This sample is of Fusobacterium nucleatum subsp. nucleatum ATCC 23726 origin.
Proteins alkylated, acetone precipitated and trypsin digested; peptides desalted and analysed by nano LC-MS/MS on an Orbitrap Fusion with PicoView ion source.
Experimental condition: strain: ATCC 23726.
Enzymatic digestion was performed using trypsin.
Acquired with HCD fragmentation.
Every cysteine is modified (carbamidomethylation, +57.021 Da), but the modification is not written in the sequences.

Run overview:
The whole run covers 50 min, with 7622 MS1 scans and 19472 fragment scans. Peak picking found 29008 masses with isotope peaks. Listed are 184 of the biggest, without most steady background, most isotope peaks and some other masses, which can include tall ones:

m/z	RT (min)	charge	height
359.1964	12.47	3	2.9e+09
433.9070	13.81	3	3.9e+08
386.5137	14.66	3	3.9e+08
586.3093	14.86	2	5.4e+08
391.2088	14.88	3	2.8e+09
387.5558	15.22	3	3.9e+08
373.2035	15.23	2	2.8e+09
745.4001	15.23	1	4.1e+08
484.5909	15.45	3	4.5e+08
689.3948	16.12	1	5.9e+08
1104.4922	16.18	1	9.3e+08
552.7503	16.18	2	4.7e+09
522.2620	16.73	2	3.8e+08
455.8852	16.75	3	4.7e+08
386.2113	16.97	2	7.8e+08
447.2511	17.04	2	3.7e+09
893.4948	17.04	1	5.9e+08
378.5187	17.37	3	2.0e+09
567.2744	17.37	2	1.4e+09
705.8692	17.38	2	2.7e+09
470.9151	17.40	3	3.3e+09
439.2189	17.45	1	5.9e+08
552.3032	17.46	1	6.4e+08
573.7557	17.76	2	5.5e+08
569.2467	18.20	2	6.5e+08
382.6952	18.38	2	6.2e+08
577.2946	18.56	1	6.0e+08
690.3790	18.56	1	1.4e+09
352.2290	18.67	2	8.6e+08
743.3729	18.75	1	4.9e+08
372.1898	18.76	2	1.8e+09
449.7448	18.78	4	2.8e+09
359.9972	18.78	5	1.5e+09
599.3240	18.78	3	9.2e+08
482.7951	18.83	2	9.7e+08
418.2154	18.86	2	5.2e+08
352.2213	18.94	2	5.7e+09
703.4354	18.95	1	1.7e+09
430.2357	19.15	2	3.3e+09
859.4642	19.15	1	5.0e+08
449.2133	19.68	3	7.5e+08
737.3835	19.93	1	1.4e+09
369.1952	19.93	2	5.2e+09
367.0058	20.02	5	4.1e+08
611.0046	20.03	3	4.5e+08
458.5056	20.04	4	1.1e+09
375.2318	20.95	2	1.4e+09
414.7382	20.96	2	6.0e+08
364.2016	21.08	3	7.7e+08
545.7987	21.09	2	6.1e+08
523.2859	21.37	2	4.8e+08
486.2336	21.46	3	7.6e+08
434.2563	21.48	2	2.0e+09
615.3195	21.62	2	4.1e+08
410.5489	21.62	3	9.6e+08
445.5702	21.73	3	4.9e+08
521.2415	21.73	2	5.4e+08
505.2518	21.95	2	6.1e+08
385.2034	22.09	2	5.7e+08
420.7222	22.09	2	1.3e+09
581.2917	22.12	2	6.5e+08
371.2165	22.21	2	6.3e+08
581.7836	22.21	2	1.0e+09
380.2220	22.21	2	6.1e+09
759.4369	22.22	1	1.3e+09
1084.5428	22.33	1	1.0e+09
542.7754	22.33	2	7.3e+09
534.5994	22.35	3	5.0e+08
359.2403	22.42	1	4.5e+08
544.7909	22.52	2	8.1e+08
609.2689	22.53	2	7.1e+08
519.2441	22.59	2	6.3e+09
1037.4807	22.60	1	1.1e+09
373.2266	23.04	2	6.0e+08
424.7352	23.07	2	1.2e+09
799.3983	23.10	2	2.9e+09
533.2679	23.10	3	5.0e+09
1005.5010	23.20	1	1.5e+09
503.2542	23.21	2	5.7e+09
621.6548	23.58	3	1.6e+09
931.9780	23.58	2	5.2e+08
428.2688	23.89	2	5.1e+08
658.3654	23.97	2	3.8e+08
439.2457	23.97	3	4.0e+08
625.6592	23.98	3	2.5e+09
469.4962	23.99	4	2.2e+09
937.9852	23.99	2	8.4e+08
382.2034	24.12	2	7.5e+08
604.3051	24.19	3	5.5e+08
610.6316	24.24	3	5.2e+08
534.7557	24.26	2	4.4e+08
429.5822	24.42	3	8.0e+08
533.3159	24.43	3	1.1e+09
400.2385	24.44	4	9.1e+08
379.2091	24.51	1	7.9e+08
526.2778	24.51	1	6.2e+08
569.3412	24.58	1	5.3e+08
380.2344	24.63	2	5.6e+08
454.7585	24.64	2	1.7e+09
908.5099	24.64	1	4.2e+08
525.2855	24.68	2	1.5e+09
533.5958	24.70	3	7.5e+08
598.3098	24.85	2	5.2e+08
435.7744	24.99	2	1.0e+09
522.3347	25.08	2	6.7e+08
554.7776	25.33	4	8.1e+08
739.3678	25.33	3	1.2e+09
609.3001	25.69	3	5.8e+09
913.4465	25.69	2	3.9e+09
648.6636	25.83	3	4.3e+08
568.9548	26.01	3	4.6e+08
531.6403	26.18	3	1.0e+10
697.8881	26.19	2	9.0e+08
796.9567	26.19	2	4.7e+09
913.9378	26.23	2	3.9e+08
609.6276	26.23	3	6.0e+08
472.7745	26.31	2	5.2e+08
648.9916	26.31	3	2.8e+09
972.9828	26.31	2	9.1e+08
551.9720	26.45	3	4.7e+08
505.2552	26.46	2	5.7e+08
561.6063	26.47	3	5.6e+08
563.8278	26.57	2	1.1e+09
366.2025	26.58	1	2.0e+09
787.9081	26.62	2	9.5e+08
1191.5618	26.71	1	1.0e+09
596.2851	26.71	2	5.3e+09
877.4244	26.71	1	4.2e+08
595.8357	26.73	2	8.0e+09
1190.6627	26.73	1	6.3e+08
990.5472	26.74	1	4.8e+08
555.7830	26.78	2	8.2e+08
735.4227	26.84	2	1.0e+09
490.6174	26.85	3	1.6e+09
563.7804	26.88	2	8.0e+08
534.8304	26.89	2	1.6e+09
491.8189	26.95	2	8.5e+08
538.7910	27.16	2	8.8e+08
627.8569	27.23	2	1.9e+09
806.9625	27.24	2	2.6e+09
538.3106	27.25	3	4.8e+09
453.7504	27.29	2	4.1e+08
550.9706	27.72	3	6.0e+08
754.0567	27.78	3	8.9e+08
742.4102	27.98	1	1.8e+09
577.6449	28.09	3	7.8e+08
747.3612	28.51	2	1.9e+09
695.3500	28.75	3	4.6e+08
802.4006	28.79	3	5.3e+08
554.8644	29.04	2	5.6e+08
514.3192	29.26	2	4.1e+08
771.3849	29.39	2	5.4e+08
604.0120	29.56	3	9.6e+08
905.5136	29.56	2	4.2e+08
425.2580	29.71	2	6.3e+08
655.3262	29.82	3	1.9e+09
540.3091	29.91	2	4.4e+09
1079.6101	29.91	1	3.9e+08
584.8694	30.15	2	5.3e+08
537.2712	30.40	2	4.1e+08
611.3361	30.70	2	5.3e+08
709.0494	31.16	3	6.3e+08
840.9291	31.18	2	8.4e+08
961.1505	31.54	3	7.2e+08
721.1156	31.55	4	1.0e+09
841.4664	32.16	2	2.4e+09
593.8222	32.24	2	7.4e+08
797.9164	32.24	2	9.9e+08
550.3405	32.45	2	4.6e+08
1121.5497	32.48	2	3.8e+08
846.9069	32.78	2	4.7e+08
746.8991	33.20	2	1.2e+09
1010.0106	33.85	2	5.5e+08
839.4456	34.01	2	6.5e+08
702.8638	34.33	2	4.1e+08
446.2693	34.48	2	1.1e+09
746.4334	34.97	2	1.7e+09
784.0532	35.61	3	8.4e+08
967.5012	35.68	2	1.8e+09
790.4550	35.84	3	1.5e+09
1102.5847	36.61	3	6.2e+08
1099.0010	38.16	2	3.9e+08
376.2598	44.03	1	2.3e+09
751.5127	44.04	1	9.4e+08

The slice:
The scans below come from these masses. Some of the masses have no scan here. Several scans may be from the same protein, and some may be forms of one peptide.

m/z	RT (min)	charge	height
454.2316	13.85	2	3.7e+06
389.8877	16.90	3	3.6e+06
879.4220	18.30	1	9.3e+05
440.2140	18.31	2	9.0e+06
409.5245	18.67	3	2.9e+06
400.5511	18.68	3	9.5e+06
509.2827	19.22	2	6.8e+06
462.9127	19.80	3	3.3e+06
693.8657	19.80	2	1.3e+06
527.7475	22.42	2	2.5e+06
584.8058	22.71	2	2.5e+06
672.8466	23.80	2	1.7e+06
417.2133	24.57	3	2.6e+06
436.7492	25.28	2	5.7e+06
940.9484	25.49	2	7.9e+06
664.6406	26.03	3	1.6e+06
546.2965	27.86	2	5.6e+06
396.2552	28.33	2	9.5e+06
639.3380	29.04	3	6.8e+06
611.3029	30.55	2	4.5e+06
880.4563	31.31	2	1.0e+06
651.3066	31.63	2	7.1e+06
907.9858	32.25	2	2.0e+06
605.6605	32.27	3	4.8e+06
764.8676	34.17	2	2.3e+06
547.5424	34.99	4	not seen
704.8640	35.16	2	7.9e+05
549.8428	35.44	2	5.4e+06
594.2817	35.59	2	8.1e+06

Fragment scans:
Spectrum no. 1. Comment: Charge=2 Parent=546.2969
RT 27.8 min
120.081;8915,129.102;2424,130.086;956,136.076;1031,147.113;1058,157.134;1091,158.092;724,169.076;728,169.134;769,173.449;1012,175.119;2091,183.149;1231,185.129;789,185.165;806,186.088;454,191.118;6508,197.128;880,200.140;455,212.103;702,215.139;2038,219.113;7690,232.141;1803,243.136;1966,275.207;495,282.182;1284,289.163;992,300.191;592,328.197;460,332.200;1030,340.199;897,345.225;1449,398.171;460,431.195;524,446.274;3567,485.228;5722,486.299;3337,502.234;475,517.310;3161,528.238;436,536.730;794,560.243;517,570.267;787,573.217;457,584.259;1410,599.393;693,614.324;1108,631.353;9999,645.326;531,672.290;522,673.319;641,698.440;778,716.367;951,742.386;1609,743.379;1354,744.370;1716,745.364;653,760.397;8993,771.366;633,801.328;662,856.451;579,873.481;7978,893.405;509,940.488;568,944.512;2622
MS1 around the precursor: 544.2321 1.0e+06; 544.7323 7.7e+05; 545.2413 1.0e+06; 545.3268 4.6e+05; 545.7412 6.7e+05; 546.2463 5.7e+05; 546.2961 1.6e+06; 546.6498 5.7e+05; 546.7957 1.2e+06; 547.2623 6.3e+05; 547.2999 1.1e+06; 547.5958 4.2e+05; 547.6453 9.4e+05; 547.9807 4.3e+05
Possible sequences: {"FALENATLGR": "confident, 99%"}
From: Putative iron-sulfur cluster-binding protein (HMPREF0397_1653, D5REL8)
Labelled peaks: immonium F = 120.081 | internal-AL-CO = 157.134 | y1-NH3 = 158.092 | y1 = 175.119 | internal-AL = 185.129 | internal-NA = 186.088 | a2 = 191.118 | internal-TL-H2O = 197.128 | internal-TL = 215.139 | b2 = 219.113 | y2 = 232.141 | internal-LE = 243.136 | y3-NH3 = 328.197 | b3 = 332.200 | y3 = 345.225 | y4 = 446.274 | y5 = 517.310 | y6-NH3 = 614.324 | y6 = 631.353 | y7-H2O = 742.386 | y7 = 760.397 | y8-NH3 = 856.451 | y8 = 873.481 | y9 = 944.512

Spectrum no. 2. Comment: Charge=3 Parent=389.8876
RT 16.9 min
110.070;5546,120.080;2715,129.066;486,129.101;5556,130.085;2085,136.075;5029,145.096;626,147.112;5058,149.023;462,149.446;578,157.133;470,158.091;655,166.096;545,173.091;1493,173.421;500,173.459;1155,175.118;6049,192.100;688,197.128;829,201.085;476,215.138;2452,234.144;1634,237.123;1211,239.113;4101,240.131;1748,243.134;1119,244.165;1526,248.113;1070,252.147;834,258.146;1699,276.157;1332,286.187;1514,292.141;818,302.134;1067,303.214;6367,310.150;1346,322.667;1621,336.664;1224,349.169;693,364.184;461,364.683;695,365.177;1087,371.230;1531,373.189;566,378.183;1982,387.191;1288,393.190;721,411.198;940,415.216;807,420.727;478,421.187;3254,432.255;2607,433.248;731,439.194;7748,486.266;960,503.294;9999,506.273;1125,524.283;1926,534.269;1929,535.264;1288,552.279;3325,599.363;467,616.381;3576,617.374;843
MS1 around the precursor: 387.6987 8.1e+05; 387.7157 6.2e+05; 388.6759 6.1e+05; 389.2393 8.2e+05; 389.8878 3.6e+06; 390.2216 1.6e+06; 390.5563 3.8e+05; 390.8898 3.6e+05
Possible sequences: {"HTAEIIAEKR": "confident, 99%"}
From: Putative iron-sulfur cluster-binding protein (HMPREF0397_1653, D5REL8)
Labelled peaks: immonium H = 110.070 | internal-TA-CO = 145.096 | y1-NH3 = 158.091 | internal-TA = 173.091 | y1 = 175.118 | internal-AE = 201.085 | internal-EI-CO = 215.138 | b2 = 239.113 | internal-EI = 243.134 | y4^2 = 252.147 | internal-EK = 258.146 | y2-NH3 = 286.187 | b3-H2O = 292.141 | internal-TAE = 302.134 | y2 = 303.214 | b3 = 310.150 | a4 = 411.198 | internal-TAEI = 415.216 | b4-H2O = 421.187 | y3 = 432.255 | b4 = 439.194 | y4-NH3 = 486.266 | y4 = 503.294 | a5 = 524.283 | b5-H2O = 534.269 | b5 = 552.279 | y5 = 616.381

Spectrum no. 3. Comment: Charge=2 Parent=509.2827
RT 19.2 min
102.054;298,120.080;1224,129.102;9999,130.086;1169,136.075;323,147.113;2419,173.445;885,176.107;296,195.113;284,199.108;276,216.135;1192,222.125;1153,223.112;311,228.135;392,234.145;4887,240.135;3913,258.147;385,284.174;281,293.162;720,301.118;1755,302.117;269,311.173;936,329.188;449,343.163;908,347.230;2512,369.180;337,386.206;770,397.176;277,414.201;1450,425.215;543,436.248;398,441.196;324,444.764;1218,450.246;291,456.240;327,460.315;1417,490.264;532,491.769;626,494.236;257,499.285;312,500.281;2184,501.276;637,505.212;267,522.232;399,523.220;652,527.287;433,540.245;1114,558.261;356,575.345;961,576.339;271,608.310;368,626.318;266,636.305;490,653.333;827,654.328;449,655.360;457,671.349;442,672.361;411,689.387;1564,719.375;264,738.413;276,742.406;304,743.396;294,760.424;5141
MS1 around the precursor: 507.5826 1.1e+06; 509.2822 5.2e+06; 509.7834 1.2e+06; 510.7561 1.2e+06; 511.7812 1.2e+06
Possible sequences: {"EKANDILSK": "confident, 99%"}
From: Fructose-bisphosphate aldolase class 1 (fda, Q8RGH3)
Labelled peaks: a1 = 102.054 | y1-H2O = 129.102 | y1-NH3 = 130.086 | y1 = 147.113 | y2-H2O = 216.135 | y2 = 234.145 | b2-H2O = 240.135 | b2 = 258.147 | internal-AND = 301.118 | b3-H2O = 311.173 | b3 = 329.188 | internal-NDI = 343.163 | y3 = 347.230 | internal-ANDI = 414.201 | b4-H2O = 425.215 | y8-NH3^2 = 436.248 | y8^2 = 444.764 | y4 = 460.315 | parent-H2O^2 = 500.281 | b5-H2O = 540.245 | b5 = 558.261 | y5 = 575.345 | b6-H2O = 653.333 | b6 = 671.349 | y6-NH3 = 672.361 | y6 = 689.387 | y7-H2O = 742.406 | y7-NH3 = 743.396 | y7 = 760.424

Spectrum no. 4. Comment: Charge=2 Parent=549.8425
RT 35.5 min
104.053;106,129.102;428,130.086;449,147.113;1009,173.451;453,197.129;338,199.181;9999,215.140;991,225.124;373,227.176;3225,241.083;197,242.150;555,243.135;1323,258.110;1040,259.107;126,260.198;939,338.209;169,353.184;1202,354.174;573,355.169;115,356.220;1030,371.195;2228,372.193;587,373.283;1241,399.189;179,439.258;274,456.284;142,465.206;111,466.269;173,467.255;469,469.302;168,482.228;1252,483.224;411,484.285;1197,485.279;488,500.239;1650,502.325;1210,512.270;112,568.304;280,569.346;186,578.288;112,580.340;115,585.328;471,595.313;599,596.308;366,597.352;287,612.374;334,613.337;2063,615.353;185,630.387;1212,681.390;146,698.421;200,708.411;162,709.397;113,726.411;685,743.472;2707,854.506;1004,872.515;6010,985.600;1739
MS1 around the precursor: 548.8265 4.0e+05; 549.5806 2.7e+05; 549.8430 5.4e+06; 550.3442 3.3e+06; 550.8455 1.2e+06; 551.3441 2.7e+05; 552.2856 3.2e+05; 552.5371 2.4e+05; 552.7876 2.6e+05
Possible sequences: {"LLELQELLK": "confident, 98%"}
From: arsenite-transporting ATPase (HMPREF0397_1651, D5REL6)
Labelled peaks: y1-H2O = 129.102 | y1-NH3 = 130.086 | y1 = 147.113 | a2 = 199.181 | internal-LE-CO = 215.140 | internal-LE-H2O = 225.124 | b2 = 227.176 | internal-LQ = 242.150 | internal-LE = 243.135 | internal-QE = 258.110 | y2 = 260.198 | b3-H2O = 338.209 | internal-ELQ-H2O = 353.184 | b3 = 356.220 | internal-ELQ = 371.195 | y3 = 373.283 | b4 = 469.302 | internal-ELQE = 500.239 | y4 = 502.325 | b5-NH3 = 580.340 | y5-H2O = 612.374 | y5 = 630.387 | b6 = 726.411 | y6 = 743.472 | y7-H2O = 854.506 | y7 = 872.515 | y8 = 985.600

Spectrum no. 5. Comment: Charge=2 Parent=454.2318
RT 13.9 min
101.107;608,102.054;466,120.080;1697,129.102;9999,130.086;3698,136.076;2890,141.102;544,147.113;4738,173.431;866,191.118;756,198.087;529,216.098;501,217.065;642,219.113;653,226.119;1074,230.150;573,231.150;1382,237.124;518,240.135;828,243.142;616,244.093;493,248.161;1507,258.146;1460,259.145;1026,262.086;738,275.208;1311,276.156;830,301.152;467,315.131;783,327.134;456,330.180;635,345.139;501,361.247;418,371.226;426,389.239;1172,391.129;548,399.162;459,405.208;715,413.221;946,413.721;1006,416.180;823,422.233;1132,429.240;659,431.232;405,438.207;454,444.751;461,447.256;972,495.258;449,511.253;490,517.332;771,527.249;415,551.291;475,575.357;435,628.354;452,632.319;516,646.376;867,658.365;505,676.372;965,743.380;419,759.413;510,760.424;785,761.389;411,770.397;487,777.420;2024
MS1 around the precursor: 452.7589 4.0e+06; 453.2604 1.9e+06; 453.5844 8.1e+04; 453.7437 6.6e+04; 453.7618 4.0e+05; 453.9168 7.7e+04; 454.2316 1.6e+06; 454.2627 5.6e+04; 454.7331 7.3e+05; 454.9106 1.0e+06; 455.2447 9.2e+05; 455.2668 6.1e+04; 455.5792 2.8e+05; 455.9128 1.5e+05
Possible sequences: {"M[Oxidation]NEKLEK": "confident, 99%"}
From: Fructose-bisphosphate aldolase class 1 (fda, Q8RGH3)
Labelled peaks: immonium K = 101.107 | immonium E = 102.054 | y1-H2O = 129.102 | y1-NH3 = 130.086 | y1 = 147.113 | b2-CH4SO = 198.087 | y2-H2O = 258.146 | b2 = 262.086 | y2 = 276.156 | y3-H2O = 371.226 | y3 = 389.239 | b3 = 391.129 | parent-CH4SO^2 = 422.233 | y4 = 517.332 | b5 = 632.319 | y5 = 646.376 | y6 = 760.424

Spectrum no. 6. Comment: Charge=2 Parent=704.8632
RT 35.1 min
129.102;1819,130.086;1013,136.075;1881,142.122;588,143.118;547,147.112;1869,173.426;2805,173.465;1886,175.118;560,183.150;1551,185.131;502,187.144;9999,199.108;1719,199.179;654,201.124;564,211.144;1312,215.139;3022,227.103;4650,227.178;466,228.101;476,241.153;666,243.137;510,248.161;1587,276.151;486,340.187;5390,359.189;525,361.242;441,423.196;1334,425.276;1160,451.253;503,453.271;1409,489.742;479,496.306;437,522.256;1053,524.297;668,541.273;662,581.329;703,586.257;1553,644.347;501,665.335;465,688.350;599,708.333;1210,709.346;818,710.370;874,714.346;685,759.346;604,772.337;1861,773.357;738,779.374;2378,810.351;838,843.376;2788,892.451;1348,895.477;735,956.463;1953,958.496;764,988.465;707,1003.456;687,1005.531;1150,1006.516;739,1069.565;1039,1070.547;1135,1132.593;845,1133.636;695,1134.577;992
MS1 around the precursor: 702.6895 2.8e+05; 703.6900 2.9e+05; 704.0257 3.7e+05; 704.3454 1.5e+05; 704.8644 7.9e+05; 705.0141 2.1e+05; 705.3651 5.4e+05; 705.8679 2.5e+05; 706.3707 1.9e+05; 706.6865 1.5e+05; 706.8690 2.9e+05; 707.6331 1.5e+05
Possible sequences: {"LPELLAWYM[Oxidation]EK": "confident, 99%"}
From: arsenite-transporting ATPase (HMPREF0397_1651, D5REL6)
Labelled peaks: y1-H2O = 129.102 | y1-NH3 = 130.086 | immonium Y = 136.075 | y1 = 147.112 | a2 = 183.150 | b2 = 211.144 | y2 = 276.151 | b3 = 340.187 | y3 = 423.196 | a4 = 425.276 | b4 = 453.271 | y4-CH4SO = 522.256 | y4 = 586.257 | y5-CH4SO = 708.333 | y5 = 772.337 | y6-CH4SO = 779.374 | y6 = 843.376 | y7 = 956.463

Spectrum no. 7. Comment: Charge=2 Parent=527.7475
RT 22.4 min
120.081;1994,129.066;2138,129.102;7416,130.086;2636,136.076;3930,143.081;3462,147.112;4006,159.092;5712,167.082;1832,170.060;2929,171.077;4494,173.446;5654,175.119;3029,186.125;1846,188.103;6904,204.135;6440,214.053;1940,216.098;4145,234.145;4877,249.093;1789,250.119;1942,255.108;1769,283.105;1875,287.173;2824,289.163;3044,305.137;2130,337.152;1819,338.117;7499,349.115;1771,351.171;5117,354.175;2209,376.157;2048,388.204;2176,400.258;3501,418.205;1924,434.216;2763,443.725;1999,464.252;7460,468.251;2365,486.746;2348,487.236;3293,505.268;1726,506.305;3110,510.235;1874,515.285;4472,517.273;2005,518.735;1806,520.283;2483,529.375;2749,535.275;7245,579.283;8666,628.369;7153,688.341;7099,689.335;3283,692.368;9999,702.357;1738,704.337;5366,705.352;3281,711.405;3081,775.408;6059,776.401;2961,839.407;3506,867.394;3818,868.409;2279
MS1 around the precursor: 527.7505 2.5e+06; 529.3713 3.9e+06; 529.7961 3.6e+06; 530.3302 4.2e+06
Possible sequences: {"NTM[Oxidation]LDLM[Oxidation]GK": "confident, 99%"}
From: arsenite-transporting ATPase (HMPREF0397_1651, D5REL6)
Labelled peaks: y1-H2O = 129.102 | y1-NH3 = 130.086 | y1 = 147.112 | y2-H2O = 186.125 | a2 = 188.103 | y2 = 204.135 | b2 = 216.098 | y3-CH4SO = 287.173 | y3 = 351.171 | internal-M[Oxidation]LD = 376.157 | y4-CH4SO = 400.258 | y4 = 464.252 | y5-CH4SO = 515.285 | y5 = 579.283 | y6-CH4SO = 628.369 | y6 = 692.368 | b6 = 704.337 | y7-CH4SO = 775.408 | y7 = 839.407

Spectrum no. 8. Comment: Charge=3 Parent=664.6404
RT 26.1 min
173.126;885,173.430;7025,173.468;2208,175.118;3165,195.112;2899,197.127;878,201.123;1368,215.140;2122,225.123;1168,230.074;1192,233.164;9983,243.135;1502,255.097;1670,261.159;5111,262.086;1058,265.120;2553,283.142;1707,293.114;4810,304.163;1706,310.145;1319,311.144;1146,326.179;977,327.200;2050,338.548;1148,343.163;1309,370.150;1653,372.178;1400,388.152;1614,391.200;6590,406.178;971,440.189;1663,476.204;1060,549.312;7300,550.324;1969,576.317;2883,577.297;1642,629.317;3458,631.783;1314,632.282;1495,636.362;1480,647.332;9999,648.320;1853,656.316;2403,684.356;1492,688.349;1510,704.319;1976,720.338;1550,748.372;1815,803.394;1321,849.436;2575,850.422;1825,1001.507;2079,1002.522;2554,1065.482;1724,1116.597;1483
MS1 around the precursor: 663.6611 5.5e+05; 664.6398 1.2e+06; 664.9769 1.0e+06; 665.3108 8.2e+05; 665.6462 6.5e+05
Possible sequences: {"LFYELGGM[Oxidation]SETGDGKPM[Oxidation]K": "tentative, 40%", "another sequence or form": "tentative, 60%"}
From: Putative iron-sulfur cluster-binding protein (HMPREF0397_1653, D5REL8), if the peptide is right
Labelled peaks: internal-GDG = 230.074 | a2 = 233.164 | b2 = 261.159 | internal-GGM[Oxidation] = 262.086 | y3-CH4SO = 327.200 | y3 = 391.200 | y5 = 576.317 | y14^2 = 720.338 | y7 = 748.372 | y10 = 1065.482

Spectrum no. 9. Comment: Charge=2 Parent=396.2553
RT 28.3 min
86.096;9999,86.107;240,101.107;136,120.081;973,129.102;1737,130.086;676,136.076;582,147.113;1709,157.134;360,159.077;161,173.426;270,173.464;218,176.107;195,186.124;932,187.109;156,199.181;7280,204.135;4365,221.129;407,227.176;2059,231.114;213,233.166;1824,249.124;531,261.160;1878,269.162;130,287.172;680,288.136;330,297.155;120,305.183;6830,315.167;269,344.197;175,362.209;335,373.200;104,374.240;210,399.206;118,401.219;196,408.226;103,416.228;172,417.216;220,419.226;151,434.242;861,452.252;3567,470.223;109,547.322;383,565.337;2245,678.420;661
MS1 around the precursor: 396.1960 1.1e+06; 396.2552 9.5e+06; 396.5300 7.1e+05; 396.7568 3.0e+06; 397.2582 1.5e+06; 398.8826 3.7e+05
Possible sequences: {"IIIFTGK": "confident, 98%"}
From: arsenite-transporting ATPase (HMPREF0397_1651, D5REL6)
Labelled peaks: immonium L/I = 86.096 | immonium K = 101.107 | immonium F = 120.081 | y1-H2O = 129.102 | y1-NH3 = 130.086 | y1 = 147.113 | internal-TG = 159.077 | y2-H2O = 186.124 | y2-NH3 = 187.109 | a2 = 199.181 | y2 = 204.135 | internal-FT-CO = 221.129 | b2 = 227.176 | internal-FT-H2O = 231.114 | internal-IF-CO = 233.166 | internal-FT = 249.124 | internal-IF = 261.160 | y3-H2O = 287.172 | y3 = 305.183 | internal-IFT-H2O = 344.197 | internal-IFT = 362.209 | y4-H2O = 434.242 | y4 = 452.252 | y5-H2O = 547.322 | y5 = 565.337 | y6 = 678.420

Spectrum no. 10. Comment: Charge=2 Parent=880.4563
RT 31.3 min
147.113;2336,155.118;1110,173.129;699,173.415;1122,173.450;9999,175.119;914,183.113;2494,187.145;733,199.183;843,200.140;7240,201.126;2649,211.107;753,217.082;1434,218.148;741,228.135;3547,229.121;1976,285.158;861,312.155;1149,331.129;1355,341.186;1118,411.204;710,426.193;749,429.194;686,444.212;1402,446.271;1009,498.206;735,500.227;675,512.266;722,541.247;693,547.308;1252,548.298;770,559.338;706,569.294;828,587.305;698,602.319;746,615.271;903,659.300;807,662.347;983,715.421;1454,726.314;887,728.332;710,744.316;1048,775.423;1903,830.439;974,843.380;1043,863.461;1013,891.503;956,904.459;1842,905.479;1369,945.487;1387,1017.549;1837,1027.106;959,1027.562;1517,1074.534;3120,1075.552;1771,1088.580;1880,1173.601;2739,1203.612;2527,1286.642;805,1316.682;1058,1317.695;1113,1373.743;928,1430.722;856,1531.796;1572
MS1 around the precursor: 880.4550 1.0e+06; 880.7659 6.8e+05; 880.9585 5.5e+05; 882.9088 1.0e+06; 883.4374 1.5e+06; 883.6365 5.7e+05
Possible sequences: {"ISENLDALELDSDVVK": "confident, 99%"}
From: arsenite-transporting ATPase (HMPREF0397_1651, D5REL6)
Labelled peaks: y1 = 147.113 | a2 = 173.129 | b2-H2O = 183.113 | b2 = 201.126 | b3-H2O = 312.155 | b4-H2O = 426.193 | b4 = 444.212 | y5 = 547.308 | y11^2 = 602.319 | y6 = 662.347 | y7 = 775.423 | y8 = 904.459 | y9 = 1017.549 | y10 = 1088.580 | y11 = 1203.612 | y12 = 1316.682 | y12 isotope = 1317.695 | y13 = 1430.722

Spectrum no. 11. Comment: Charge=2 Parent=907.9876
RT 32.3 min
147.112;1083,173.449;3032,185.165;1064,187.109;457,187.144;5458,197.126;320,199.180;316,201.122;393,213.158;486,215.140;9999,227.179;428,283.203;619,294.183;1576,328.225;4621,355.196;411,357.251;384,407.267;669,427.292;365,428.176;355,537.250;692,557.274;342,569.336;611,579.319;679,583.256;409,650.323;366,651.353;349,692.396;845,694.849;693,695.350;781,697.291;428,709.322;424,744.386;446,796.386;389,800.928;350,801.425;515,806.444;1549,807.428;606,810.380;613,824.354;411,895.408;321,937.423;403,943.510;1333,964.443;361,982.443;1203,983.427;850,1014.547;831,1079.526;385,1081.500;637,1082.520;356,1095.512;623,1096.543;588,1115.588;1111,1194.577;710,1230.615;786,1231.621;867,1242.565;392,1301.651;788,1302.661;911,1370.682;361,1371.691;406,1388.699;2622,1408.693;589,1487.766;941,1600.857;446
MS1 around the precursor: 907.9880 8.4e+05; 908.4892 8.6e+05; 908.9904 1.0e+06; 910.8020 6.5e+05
Possible sequences: {"TLLVSADTAHNLGDIFK": "confident, 99%"}
From: arsenite-transporting ATPase (HMPREF0397_1651, D5REL6)
Labelled peaks: y1 = 147.112 | internal-VS = 187.109 | a2 = 187.144 | b2-H2O = 197.126 | internal-LL-CO = 199.180 | b2 = 215.140 | internal-LL = 227.179 | y2 = 294.183 | b3 = 328.225 | y3 = 407.267 | b4 = 427.292 | y5 = 579.319 | y6 = 692.396 | y13^2 = 694.849 | y13^2 isotope = 695.350 | y14^2 = 744.386 | y15^2 = 800.928 | b8 = 801.425 | y7 = 806.444 | y8 = 943.510 | y9 = 1014.547 | y10 = 1115.588 | y11 = 1230.615 | y11 isotope = 1231.621 | y12 = 1301.651 | y12 isotope = 1302.661 | y13-H2O = 1370.682 | y13-H2O isotope = 1371.691 | y13 = 1388.699 | b14 = 1408.693 | y14 = 1487.766 | y15 = 1600.857

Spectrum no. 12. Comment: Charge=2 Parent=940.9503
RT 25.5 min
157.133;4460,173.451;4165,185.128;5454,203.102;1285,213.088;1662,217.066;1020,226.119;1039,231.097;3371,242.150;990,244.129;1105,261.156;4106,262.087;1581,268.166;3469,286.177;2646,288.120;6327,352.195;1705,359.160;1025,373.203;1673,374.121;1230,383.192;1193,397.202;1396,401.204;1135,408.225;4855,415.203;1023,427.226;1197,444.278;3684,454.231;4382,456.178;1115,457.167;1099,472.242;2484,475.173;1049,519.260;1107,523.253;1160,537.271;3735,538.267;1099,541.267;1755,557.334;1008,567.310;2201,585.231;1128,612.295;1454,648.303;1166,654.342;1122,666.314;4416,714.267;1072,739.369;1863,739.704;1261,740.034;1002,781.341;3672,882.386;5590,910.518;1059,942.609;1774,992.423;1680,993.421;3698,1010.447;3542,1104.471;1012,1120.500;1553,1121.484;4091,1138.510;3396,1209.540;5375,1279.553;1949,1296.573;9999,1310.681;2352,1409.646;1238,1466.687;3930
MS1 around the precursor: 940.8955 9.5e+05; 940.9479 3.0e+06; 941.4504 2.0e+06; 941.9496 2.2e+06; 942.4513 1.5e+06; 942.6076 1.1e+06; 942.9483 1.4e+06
Possible sequences: {"ALTEGLSAQQTDEEFNK": "confident, 99%"}
From: Fructose-bisphosphate aldolase class 1 (fda, Q8RGH3)
Labelled peaks: a2 = 157.133 | b2 = 185.128 | internal-TE-CO = 203.102 | internal-TE-H2O = 213.088 | internal-TE = 231.097 | y2-NH3 = 244.129 | y2 = 261.156 | b3-H2O = 268.166 | b3 = 286.177 | internal-TEG = 288.120 | internal-DEE = 374.121 | internal-LTEG = 401.204 | y3 = 408.225 | b5-H2O = 454.231 | b5 = 472.242 | y4-H2O = 519.260 | y4 = 537.271 | b6-H2O = 567.310 | y5-H2O = 648.303 | b7-H2O = 654.342 | y5 = 666.314 | y6 = 781.341 | y7 = 882.386 | y8-H2O = 992.423 | y8-NH3 = 993.421 | y8 = 1010.447 | y9-H2O = 1120.500 | y9-NH3 = 1121.484 | y9 = 1138.510 | y10 = 1209.540 | y11-NH3 = 1279.553 | y11 = 1296.573 | y12 = 1409.646 | y13 = 1466.687

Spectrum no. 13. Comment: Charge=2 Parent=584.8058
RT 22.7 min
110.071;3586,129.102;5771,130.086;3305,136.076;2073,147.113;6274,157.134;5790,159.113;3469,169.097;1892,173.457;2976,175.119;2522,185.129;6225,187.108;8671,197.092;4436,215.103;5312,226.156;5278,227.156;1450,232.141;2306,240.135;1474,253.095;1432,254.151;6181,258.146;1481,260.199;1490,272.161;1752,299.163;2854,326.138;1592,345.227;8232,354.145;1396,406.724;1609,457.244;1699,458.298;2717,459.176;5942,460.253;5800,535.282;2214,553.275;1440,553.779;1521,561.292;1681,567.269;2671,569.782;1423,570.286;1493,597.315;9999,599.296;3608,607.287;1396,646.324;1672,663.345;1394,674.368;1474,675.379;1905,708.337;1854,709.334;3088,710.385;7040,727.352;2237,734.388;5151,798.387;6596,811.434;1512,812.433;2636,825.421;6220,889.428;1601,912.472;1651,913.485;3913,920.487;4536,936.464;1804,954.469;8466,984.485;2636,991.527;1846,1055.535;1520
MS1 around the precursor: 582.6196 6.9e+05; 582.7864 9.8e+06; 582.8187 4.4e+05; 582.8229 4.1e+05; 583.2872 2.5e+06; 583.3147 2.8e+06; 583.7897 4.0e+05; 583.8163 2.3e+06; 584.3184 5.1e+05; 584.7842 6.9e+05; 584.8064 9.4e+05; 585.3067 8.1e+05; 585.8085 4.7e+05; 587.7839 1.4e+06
Possible sequences: {"IASVAQGM[Oxidation]FTK": "confident, 99%"}
From: Putative iron-sulfur cluster-binding protein (HMPREF0397_1653, D5REL8)
Labelled peaks: y1-H2O = 129.102 | y1-NH3 = 130.086 | y1 = 147.113 | a2 = 157.134 | b2 = 185.129 | internal-ASV-H2O = 240.135 | b3-H2O = 254.151 | internal-ASV = 258.146 | b3 = 272.161 | y5 = 599.296 | y6-CH4SO = 663.345 | y6-H2O = 709.334 | b8-CH4SO = 710.385 | y6 = 727.352 | y7-CH4SO = 734.388 | y7 = 798.387 | y9-CH4SO = 920.487 | y9 = 984.485 | y10-CH4SO = 991.527 | y10 = 1055.535

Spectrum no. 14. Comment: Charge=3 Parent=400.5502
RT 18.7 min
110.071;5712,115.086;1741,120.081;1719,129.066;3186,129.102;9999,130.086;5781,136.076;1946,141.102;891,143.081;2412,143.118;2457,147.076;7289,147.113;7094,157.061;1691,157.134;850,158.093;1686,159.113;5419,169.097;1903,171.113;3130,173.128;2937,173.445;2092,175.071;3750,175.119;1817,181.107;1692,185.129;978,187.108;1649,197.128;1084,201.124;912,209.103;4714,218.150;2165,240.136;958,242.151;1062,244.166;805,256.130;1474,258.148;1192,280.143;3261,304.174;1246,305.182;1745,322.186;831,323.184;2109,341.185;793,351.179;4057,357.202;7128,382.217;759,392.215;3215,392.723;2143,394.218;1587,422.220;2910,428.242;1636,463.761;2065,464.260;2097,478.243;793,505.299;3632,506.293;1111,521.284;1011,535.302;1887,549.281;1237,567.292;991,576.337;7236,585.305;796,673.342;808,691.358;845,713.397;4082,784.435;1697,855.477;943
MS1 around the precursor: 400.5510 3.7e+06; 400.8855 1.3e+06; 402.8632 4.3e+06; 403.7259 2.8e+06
Possible sequences: {"SSVAAAHALSSAK": "confident, 99%"}
From: arsenite-transporting ATPase (HMPREF0397_1651, D5REL6)
Labelled peaks: immonium H = 110.071 | internal-AA-CO = 115.086 | y1-H2O = 129.102 | y1-NH3 = 130.086 | internal-AA = 143.081 | internal-VA-CO = 143.118 | a2 = 147.076 | y1 = 147.113 | b2-H2O = 157.061 | internal-AL-CO = 157.134 | internal-SV-CO = 159.113 | internal-SV-H2O = 169.097 | internal-VA = 171.113 | b2 = 175.071 | internal-AL = 185.129 | internal-SV = 187.108 | y2-NH3 = 201.124 | internal-AH = 209.103 | y2 = 218.150 | internal-SVA-H2O = 240.136 | internal-VAA = 242.151 | b3-H2O = 256.130 | internal-SVA = 258.148 | internal-AAH = 280.143 | y3 = 305.182 | internal-HAL = 322.186 | internal-AAAH = 351.179 | y7^2 = 357.202 | y4 = 392.215 | y8^2 = 392.723 | y9^2 = 428.242 | y10^2 = 463.761 | y10^2 isotope = 464.260 | y5 = 505.299 | y6 = 576.337 | y7 = 713.397 | y8 = 784.435 | y9 = 855.477

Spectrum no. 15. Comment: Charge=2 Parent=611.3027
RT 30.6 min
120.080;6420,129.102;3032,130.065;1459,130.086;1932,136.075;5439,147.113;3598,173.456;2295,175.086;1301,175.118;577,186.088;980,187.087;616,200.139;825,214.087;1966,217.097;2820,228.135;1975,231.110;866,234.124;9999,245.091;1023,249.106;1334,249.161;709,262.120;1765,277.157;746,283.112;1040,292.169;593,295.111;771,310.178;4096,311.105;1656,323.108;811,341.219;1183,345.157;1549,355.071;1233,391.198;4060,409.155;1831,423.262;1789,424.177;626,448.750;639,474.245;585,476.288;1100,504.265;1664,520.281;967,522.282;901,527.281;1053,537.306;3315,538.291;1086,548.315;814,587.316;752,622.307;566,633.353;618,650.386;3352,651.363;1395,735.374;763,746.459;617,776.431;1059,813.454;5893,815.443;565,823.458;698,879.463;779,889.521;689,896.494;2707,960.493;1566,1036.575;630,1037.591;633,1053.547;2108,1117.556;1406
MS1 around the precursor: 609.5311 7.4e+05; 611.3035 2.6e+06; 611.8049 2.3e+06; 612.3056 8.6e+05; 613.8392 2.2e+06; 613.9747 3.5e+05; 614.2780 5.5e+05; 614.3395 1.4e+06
Possible sequences: {"NFM[Oxidation]YLNLYK": "confident, 99%"}
From: arsenite-transporting ATPase (HMPREF0397_1651, D5REL6)
Labelled peaks: immonium F = 120.080 | y1-H2O = 129.102 | y1-NH3 = 130.086 | immonium Y = 136.075 | y1 = 147.113 | internal-LN-CO = 200.139 | internal-LN = 228.135 | a2 = 234.124 | b2-NH3 = 245.091 | internal-YL-CO = 249.161 | b2 = 262.120 | internal-YL = 277.157 | internal-M[Oxidation]Y-CO = 283.112 | y2-H2O = 292.169 | internal-FM[Oxidation] = 295.111 | y2 = 310.178 | internal-M[Oxidation]Y = 311.105 | internal-LNL = 341.219 | b3-CH4SO = 345.157 | internal-YLN = 391.198 | b3 = 409.155 | y3 = 423.262 | y4-NH3 = 520.281 | y4 = 537.306 | y5 = 650.386 | y6 = 813.454 | y7-CH4SO = 896.494 | y7 = 960.493

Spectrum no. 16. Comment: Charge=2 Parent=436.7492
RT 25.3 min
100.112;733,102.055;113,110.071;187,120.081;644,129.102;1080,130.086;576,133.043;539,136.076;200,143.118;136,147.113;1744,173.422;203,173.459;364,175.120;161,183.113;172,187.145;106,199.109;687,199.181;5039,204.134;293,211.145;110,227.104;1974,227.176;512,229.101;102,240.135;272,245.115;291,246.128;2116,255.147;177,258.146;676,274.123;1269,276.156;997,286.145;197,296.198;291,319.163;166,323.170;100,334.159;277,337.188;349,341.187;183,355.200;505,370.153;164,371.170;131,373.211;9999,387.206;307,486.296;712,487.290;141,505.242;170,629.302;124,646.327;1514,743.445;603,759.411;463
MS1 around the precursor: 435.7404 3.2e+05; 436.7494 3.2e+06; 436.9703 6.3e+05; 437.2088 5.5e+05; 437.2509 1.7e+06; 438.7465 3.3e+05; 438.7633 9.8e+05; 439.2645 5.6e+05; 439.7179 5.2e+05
Possible sequences: {"LICIPEK": "confident, 99%"}
From: arsenite-transporting ATPase (HMPREF0397_1651, D5REL6)
Labelled peaks: immonium E = 102.055 | y1-H2O = 129.102 | y1-NH3 = 130.086 | immonium C(cam) = 133.043 | y1 = 147.113 | internal-PE-CO = 199.109 | a2 = 199.181 | internal-IP = 211.145 | internal-PE = 227.104 | b2 = 227.176 | internal-IC-CO = 246.128 | y2-H2O = 258.146 | internal-IC = 274.123 | y2 = 276.156 | y3-H2O = 355.200 | y3 = 373.211 | b3 = 387.206 | y4 = 486.296 | y5-NH3 = 629.302 | y5 = 646.327 | y6 = 759.411

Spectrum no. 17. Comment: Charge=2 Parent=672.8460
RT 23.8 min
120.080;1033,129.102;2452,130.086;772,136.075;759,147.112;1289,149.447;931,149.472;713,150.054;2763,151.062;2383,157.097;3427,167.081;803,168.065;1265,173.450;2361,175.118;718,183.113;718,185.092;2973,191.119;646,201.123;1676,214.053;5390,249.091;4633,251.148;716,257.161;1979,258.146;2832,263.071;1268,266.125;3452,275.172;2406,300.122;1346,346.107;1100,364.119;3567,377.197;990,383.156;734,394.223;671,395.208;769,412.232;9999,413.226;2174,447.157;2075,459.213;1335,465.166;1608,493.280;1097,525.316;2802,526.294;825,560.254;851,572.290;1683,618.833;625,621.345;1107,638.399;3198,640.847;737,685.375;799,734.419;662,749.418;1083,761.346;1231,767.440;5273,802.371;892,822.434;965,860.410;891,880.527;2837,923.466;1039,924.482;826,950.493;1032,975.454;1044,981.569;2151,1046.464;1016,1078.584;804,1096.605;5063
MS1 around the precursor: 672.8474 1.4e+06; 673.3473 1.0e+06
Possible sequences: {"TM[Oxidation]DTIELIHQK": "confident, 99%"}
From: arsenite-transporting ATPase (HMPREF0397_1651, D5REL6)
Labelled peaks: y1-H2O = 129.102 | y1-NH3 = 130.086 | y1 = 147.112 | b2-CH4SO = 185.092 | b2 = 249.091 | internal-IH = 251.148 | y2-H2O = 257.161 | y2-NH3 = 258.146 | internal-M[Oxidation]D = 263.071 | internal-HQ = 266.125 | y2 = 275.172 | b3-H2O = 346.107 | b3 = 364.119 | y3-H2O = 394.223 | y3-NH3 = 395.208 | y3 = 412.232 | b4-H2O = 447.157 | b4 = 465.166 | internal-ELIH = 493.280 | y4 = 525.316 | y5 = 638.399 | parent-CH4SO^2 = 640.847 | y6 = 767.440 | b7-H2O = 802.371 | y7 = 880.527 | y8 = 981.569 | y9-H2O = 1078.584 | y9 = 1096.605

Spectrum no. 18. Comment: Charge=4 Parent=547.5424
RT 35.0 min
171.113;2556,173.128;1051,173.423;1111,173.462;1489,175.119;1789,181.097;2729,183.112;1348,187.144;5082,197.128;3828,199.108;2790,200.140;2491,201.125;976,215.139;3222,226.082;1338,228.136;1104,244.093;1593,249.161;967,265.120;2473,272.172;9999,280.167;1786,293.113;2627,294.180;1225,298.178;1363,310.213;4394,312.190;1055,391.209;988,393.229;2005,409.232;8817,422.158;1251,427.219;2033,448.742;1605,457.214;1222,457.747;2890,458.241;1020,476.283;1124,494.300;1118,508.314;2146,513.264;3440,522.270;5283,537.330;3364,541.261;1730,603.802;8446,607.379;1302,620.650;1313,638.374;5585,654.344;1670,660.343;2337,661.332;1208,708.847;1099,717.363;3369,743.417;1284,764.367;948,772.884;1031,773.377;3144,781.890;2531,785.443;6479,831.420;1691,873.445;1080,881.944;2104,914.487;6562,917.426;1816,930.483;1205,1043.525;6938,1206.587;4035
Possible sequences: {"LTLPTVENLYEEFTKHPR": "confident, 99%"}
From: Fructose-bisphosphate aldolase class 1 (fda, Q8RGH3)
Labelled peaks: internal-PT-CO = 171.113 | internal-TV-CO = 173.128 | y1 = 175.119 | internal-PT-H2O = 181.097 | internal-TV-H2O = 183.112 | a2 = 187.144 | b2-H2O = 197.128 | internal-PT = 199.108 | internal-NL-CO = 200.140 | internal-TV = 201.125 | b2 = 215.139 | internal-EN-H2O = 226.082 | internal-NL = 228.136 | internal-EN = 244.093 | internal-YE-CO = 265.120 | y2 = 272.172 | internal-PTV-H2O = 280.167 | internal-YE = 293.113 | internal-TLP-H2O = 294.180 | internal-PTV = 298.178 | b3-H2O = 310.213 | internal-TLP = 312.190 | y6^2 = 393.229 | y3 = 409.232 | internal-YEE = 422.158 | internal-PTVE = 427.219 | y7-H2O^2 = 448.742 | y7^2 = 457.747 | b5-H2O = 508.314 | y8-H2O^2 = 513.264 | y8^2 = 522.270 | y4 = 537.330 | internal-PTVEN = 541.261 | y9^2 = 603.802 | b6-H2O = 607.379 | y15^3 = 620.650 | y5 = 638.374 | internal-PTVENL = 654.344 | y10^2 = 660.343 | y11-NH3^2 = 708.847 | y11^2 = 717.363 | y12-H2O^2 = 772.884 | y12-NH3^2 = 773.377 | y12^2 = 781.890 | y6 = 785.443 | y13^2 = 831.420 | y14^2 = 881.944 | y7 = 914.487 | y8 = 1043.525 | y9 = 1206.587

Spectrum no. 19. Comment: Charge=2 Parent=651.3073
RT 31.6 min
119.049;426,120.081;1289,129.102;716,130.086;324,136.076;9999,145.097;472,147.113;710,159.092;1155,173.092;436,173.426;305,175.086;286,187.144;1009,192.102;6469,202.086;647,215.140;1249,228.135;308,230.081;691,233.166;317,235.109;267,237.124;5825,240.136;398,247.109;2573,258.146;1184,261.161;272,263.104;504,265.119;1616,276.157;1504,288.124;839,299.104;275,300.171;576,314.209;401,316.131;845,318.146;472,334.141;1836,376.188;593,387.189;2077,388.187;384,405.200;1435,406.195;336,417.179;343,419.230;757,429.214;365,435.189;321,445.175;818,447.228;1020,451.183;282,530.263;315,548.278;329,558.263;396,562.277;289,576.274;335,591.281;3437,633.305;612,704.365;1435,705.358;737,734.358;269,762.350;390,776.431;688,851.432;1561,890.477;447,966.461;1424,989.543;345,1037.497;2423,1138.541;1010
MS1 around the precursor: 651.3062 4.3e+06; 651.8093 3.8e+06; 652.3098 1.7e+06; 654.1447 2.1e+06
Possible sequences: {"YTADFLWEEK": "confident, 99%"}
From: Fructose-bisphosphate aldolase class 1 (fda, Q8RGH3)
Labelled peaks: immonium F = 120.081 | y1-H2O = 129.102 | y1-NH3 = 130.086 | immonium Y = 136.076 | internal-TA-CO = 145.097 | y1 = 147.113 | immonium W = 159.092 | internal-TA = 173.092 | internal-FL-CO = 233.166 | internal-DF-CO = 235.109 | a2 = 237.124 | b2-H2O = 247.109 | y2-H2O = 258.146 | internal-FL = 261.161 | internal-DF = 263.104 | b2 = 265.119 | y2 = 276.157 | internal-LW = 300.171 | internal-WE = 316.131 | b3-H2O = 318.146 | internal-ADF = 334.141 | internal-DFL = 376.188 | y3-H2O = 387.189 | y3 = 405.200 | internal-LWE = 429.214 | internal-TADF = 435.189 | internal-WEE = 445.175 | internal-ADFL = 447.228 | b4 = 451.183 | y4 = 591.281 | y5 = 704.365 | y6 = 851.432 | y7 = 966.461 | y8 = 1037.497 | y9 = 1138.541

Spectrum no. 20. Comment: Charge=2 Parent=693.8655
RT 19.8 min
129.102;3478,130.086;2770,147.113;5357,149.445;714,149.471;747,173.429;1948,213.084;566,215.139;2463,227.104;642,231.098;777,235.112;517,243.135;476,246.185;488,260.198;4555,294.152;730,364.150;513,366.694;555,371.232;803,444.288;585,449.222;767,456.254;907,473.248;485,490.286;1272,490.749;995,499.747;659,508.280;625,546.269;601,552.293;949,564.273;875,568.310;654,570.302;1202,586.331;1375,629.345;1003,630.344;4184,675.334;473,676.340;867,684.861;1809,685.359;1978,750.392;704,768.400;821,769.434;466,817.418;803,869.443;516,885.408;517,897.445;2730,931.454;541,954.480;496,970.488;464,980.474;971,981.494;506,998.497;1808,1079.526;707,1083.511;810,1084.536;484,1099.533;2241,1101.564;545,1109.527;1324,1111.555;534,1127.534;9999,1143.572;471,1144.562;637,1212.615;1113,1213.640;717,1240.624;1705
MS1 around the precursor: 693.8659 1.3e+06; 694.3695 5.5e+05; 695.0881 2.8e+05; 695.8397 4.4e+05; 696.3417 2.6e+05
Possible sequences: {"EIGRNPTETEIK": "confident, 99%"}
From: Phosphoribosylformylglycinamidine synthase (purL, D5RA32)
Labelled peaks: y1-H2O = 129.102 | y1-NH3 = 130.086 | y1 = 147.113 | a2 = 215.139 | internal-TE = 231.098 | b2 = 243.135 | y2 = 260.198 | y3-H2O = 371.232 | b8^2 = 449.222 | b4 = 456.254 | y4 = 490.286 | b9-H2O^2 = 490.749 | b9^2 = 499.747 | b5-H2O = 552.293 | b10^2 = 564.273 | b5 = 570.302 | y11^2 = 629.345 | parent-H2O^2 = 684.861 | parent-NH3^2 = 685.359 | b7-H2O = 750.392 | b7 = 768.400 | y7 = 817.418 | a8 = 869.443 | b8 = 897.445 | b9-H2O = 980.474 | b9 = 998.497 | a10 = 1099.533 | b10-H2O = 1109.527 | b10 = 1127.534 | b11 = 1240.624

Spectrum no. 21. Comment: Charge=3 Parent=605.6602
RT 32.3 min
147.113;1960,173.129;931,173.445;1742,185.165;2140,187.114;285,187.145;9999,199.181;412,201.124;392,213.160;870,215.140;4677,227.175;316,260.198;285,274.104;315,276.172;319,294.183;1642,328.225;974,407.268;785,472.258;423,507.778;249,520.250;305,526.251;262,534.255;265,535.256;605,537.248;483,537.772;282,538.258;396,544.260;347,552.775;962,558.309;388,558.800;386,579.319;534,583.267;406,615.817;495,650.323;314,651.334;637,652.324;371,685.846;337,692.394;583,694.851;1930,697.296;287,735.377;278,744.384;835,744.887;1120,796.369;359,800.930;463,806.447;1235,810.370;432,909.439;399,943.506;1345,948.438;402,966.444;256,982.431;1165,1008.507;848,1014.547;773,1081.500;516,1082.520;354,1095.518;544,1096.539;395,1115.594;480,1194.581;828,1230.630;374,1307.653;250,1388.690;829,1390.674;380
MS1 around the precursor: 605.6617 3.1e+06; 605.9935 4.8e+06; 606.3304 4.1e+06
The same neutral mass as scan 11, in a different charge state and at about the same time. The peaks in common include that scan's y8, y9, y10, y11, y13, y13^2, y14^2 and y15^2.
Possible sequences: {"TLLVSADTAHNLGDIFK": "confident, 99%"}
From: arsenite-transporting ATPase (HMPREF0397_1651, D5REL6)
Labelled peaks: y1 = 147.113 | internal-LV-CO = 185.165 | a2 = 187.145 | internal-LL-CO = 199.181 | internal-LV = 213.160 | b2 = 215.140 | internal-LL = 227.175 | internal-SAD = 274.104 | y2-H2O = 276.172 | y2 = 294.183 | b3 = 328.225 | y3 = 407.268 | y8^2 = 472.258 | y9^2 = 507.778 | y5 = 579.319 | y11^2 = 615.817 | y12^2 = 651.334 | y13-H2O^2 = 685.846 | y6 = 692.394 | y13^2 = 694.851 | y14-H2O^2 = 735.377 | y14^2 = 744.384 | y14^2 isotope = 744.887 | y15^2 = 800.930 | y7 = 806.447 | y8 = 943.506 | y9 = 1014.547 | y10 = 1115.594 | y11 = 1230.630 | y13 = 1388.690

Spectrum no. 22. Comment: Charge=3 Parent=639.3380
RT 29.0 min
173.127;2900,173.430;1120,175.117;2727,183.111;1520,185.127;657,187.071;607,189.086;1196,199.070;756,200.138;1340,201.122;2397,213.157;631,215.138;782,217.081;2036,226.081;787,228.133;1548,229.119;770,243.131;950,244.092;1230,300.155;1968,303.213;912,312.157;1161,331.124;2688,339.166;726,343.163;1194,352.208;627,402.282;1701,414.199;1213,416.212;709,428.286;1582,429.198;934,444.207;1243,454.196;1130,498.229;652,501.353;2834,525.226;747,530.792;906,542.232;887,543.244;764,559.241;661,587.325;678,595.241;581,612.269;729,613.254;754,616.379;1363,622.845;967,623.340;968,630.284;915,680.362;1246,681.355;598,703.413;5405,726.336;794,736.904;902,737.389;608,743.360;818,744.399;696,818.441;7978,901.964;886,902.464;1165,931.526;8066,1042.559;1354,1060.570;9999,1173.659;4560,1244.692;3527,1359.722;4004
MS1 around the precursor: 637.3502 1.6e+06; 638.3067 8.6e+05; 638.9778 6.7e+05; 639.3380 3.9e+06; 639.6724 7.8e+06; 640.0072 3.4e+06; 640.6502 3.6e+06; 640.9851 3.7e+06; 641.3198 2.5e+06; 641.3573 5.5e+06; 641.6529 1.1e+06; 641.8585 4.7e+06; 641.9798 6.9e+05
Compared with scan 10, the neutral mass is about 156.09 Da heavier. The peaks in common include that scan's b2 and b4. Shifted by that mass: scan 10's y1 to 303.213 (y2 here), y5 to 703.413 (y6 here), y6 to 818.441 (y7 here), y7 to 931.526 (y8 here), y8 to 1060.570 (y9 here).
Possible sequences: {"ISENLDALELDSDVVKR": "confident, 99%"}
From: arsenite-transporting ATPase (HMPREF0397_1651, D5REL6)
Labelled peaks: a2 = 173.127 | y1 = 175.117 | b2-H2O = 183.111 | internal-AL = 185.127 | internal-DA = 187.071 | internal-SE-CO = 189.086 | internal-NL-CO = 200.138 | b2 = 201.122 | internal-SE = 217.081 | internal-NL = 228.133 | internal-LD = 229.119 | internal-EN = 244.092 | internal-LDA = 300.155 | y2 = 303.213 | b3-H2O = 312.157 | internal-SEN = 331.124 | internal-NLD = 343.163 | y6^2 = 352.208 | y3 = 402.282 | internal-NLDA = 414.199 | internal-DALE = 429.198 | b4 = 444.207 | y4 = 501.353 | y9^2 = 530.792 | y10^2 = 587.325 | y5 = 616.379 | y11^2 = 622.845 | y12^2 = 680.362 | y6 = 703.413 | b7-NH3 = 726.336 | y13^2 = 736.904 | b7 = 743.360 | y7 = 818.441 | y16^2 = 901.964 | y16^2 isotope = 902.464 | y8 = 931.526 | y9-H2O = 1042.559 | y9 = 1060.570 | y10 = 1173.659 | y11 = 1244.692 | y12 = 1359.722

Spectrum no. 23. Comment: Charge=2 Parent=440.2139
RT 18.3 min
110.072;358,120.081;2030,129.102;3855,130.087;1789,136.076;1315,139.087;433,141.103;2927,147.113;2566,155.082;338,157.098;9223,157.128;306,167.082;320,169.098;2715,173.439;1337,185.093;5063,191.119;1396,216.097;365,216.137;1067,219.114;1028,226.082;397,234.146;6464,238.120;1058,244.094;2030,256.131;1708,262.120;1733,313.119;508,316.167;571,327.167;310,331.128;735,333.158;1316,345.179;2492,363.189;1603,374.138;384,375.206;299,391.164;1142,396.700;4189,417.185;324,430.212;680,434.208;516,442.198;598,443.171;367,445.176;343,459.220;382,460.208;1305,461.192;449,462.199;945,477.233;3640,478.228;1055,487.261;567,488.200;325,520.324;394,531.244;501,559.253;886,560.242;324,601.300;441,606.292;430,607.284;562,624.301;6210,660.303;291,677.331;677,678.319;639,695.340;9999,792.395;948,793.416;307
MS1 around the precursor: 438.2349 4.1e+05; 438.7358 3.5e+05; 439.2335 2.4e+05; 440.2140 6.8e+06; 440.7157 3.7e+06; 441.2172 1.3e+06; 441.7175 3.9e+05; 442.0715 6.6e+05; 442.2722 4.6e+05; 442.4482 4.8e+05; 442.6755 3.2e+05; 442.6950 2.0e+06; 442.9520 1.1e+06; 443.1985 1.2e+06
Possible sequences: {"SPAFNESK": "confident, 99%"}
From: Fructose-bisphosphate aldolase class 1 (fda, Q8RGH3)
Labelled peaks: immonium F = 120.081 | y1-H2O = 129.102 | y1-NH3 = 130.087 | internal-PA-CO = 141.103 | y1 = 147.113 | a2 = 157.098 | b2-H2O = 167.082 | internal-PA = 169.098 | b2 = 185.093 | internal-AF-CO = 191.119 | internal-NE-CO = 216.097 | y2-H2O = 216.137 | internal-AF = 219.114 | internal-NE-H2O = 226.082 | y2 = 234.146 | b3-H2O = 238.120 | internal-NE = 244.094 | b3 = 256.131 | internal-FN = 262.120 | internal-NES-H2O = 313.119 | internal-PAF = 316.167 | internal-NES = 331.128 | internal-AFN = 333.158 | y3-H2O = 345.179 | y3 = 363.189 | internal-FNE = 391.164 | y7^2 = 396.700 | internal-PAFN = 430.212 | y4-H2O = 459.220 | y4-NH3 = 460.208 | internal-AFNE = 462.199 | y4 = 477.233 | internal-PAFNE = 559.253 | y5-H2O = 606.292 | y5 = 624.301 | y6-H2O = 677.331 | y6-NH3 = 678.319 | y6 = 695.340 | y7 = 792.395

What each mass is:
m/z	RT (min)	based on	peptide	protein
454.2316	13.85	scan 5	M[Oxidation]NEKLEK	fda
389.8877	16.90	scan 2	HTAEIIAEKR	Putative iron-sulfur cluster-binding protein (D5REL8)
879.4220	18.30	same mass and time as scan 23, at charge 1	SPAFNESK	fda
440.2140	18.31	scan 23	SPAFNESK	fda
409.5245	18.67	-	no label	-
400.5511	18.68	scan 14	SSVAAAHALSSAK	arsenite-transporting ATPase (D5REL6)
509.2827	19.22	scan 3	EKANDILSK	fda
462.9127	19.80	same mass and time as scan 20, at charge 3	EIGRNPTETEIK	purL
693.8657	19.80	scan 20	EIGRNPTETEIK	purL
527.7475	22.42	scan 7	NTM[Oxidation]LDLM[Oxidation]GK	arsenite-transporting ATPase (D5REL6)
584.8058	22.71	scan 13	IASVAQGM[Oxidation]FTK	Putative iron-sulfur cluster-binding protein (D5REL8)
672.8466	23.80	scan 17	TM[Oxidation]DTIELIHQK	arsenite-transporting ATPase (D5REL6)
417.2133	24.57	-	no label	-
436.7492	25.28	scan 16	LICIPEK	arsenite-transporting ATPase (D5REL6)
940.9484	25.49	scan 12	ALTEGLSAQQTDEEFNK	fda
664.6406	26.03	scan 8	LFYELGGM[Oxidation]SETGDGKPM[Oxidation]K (only a guess)	Putative iron-sulfur cluster-binding protein (D5REL8), if the peptide is right
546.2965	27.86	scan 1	FALENATLGR	Putative iron-sulfur cluster-binding protein (D5REL8)
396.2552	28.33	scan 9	IIIFTGK	arsenite-transporting ATPase (D5REL6)
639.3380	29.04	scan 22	ISENLDALELDSDVVKR	arsenite-transporting ATPase (D5REL6)
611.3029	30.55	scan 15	NFM[Oxidation]YLNLYK	arsenite-transporting ATPase (D5REL6)
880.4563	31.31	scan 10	ISENLDALELDSDVVK	arsenite-transporting ATPase (D5REL6)
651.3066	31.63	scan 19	YTADFLWEEK	fda
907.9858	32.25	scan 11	TLLVSADTAHNLGDIFK	arsenite-transporting ATPase (D5REL6)
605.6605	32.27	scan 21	TLLVSADTAHNLGDIFK	arsenite-transporting ATPase (D5REL6)
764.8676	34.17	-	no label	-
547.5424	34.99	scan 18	LTLPTVENLYEEFTKHPR	fda
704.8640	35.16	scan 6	LPELLAWYM[Oxidation]EK	arsenite-transporting ATPase (D5REL6)
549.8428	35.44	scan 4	LLELQELLK	arsenite-transporting ATPase (D5REL6)
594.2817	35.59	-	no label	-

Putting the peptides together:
- Scans 1, 2 and 13: 3 peptides of Putative iron-sulfur cluster-binding protein (HMPREF0397_1653, D5REL8). These scans cover residues 12-21, 420-430 and 707-716 of its 719 residues. Scan 8 may belong here too.
- Scans 3, 5, 12, 18, 19 and 23: 6 peptides of Fructose-bisphosphate aldolase class 1 (fda, Q8RGH3). These scans cover residues 1-7, 59-66, 85-94, 214-231, 245-253 and 264-280 of its 295 residues.
- Scans 4, 6, 7, 9, 10, 11, 14, 15, 16, 17, 21 and 22: 11 peptides of arsenite-transporting ATPase (HMPREF0397_1651, D5REL6). These scans cover residues 4-10, 16-28, 33-49, 59-75, 83-91, 145-155, 184-203, 212-218 and 227-235 of its 396 residues.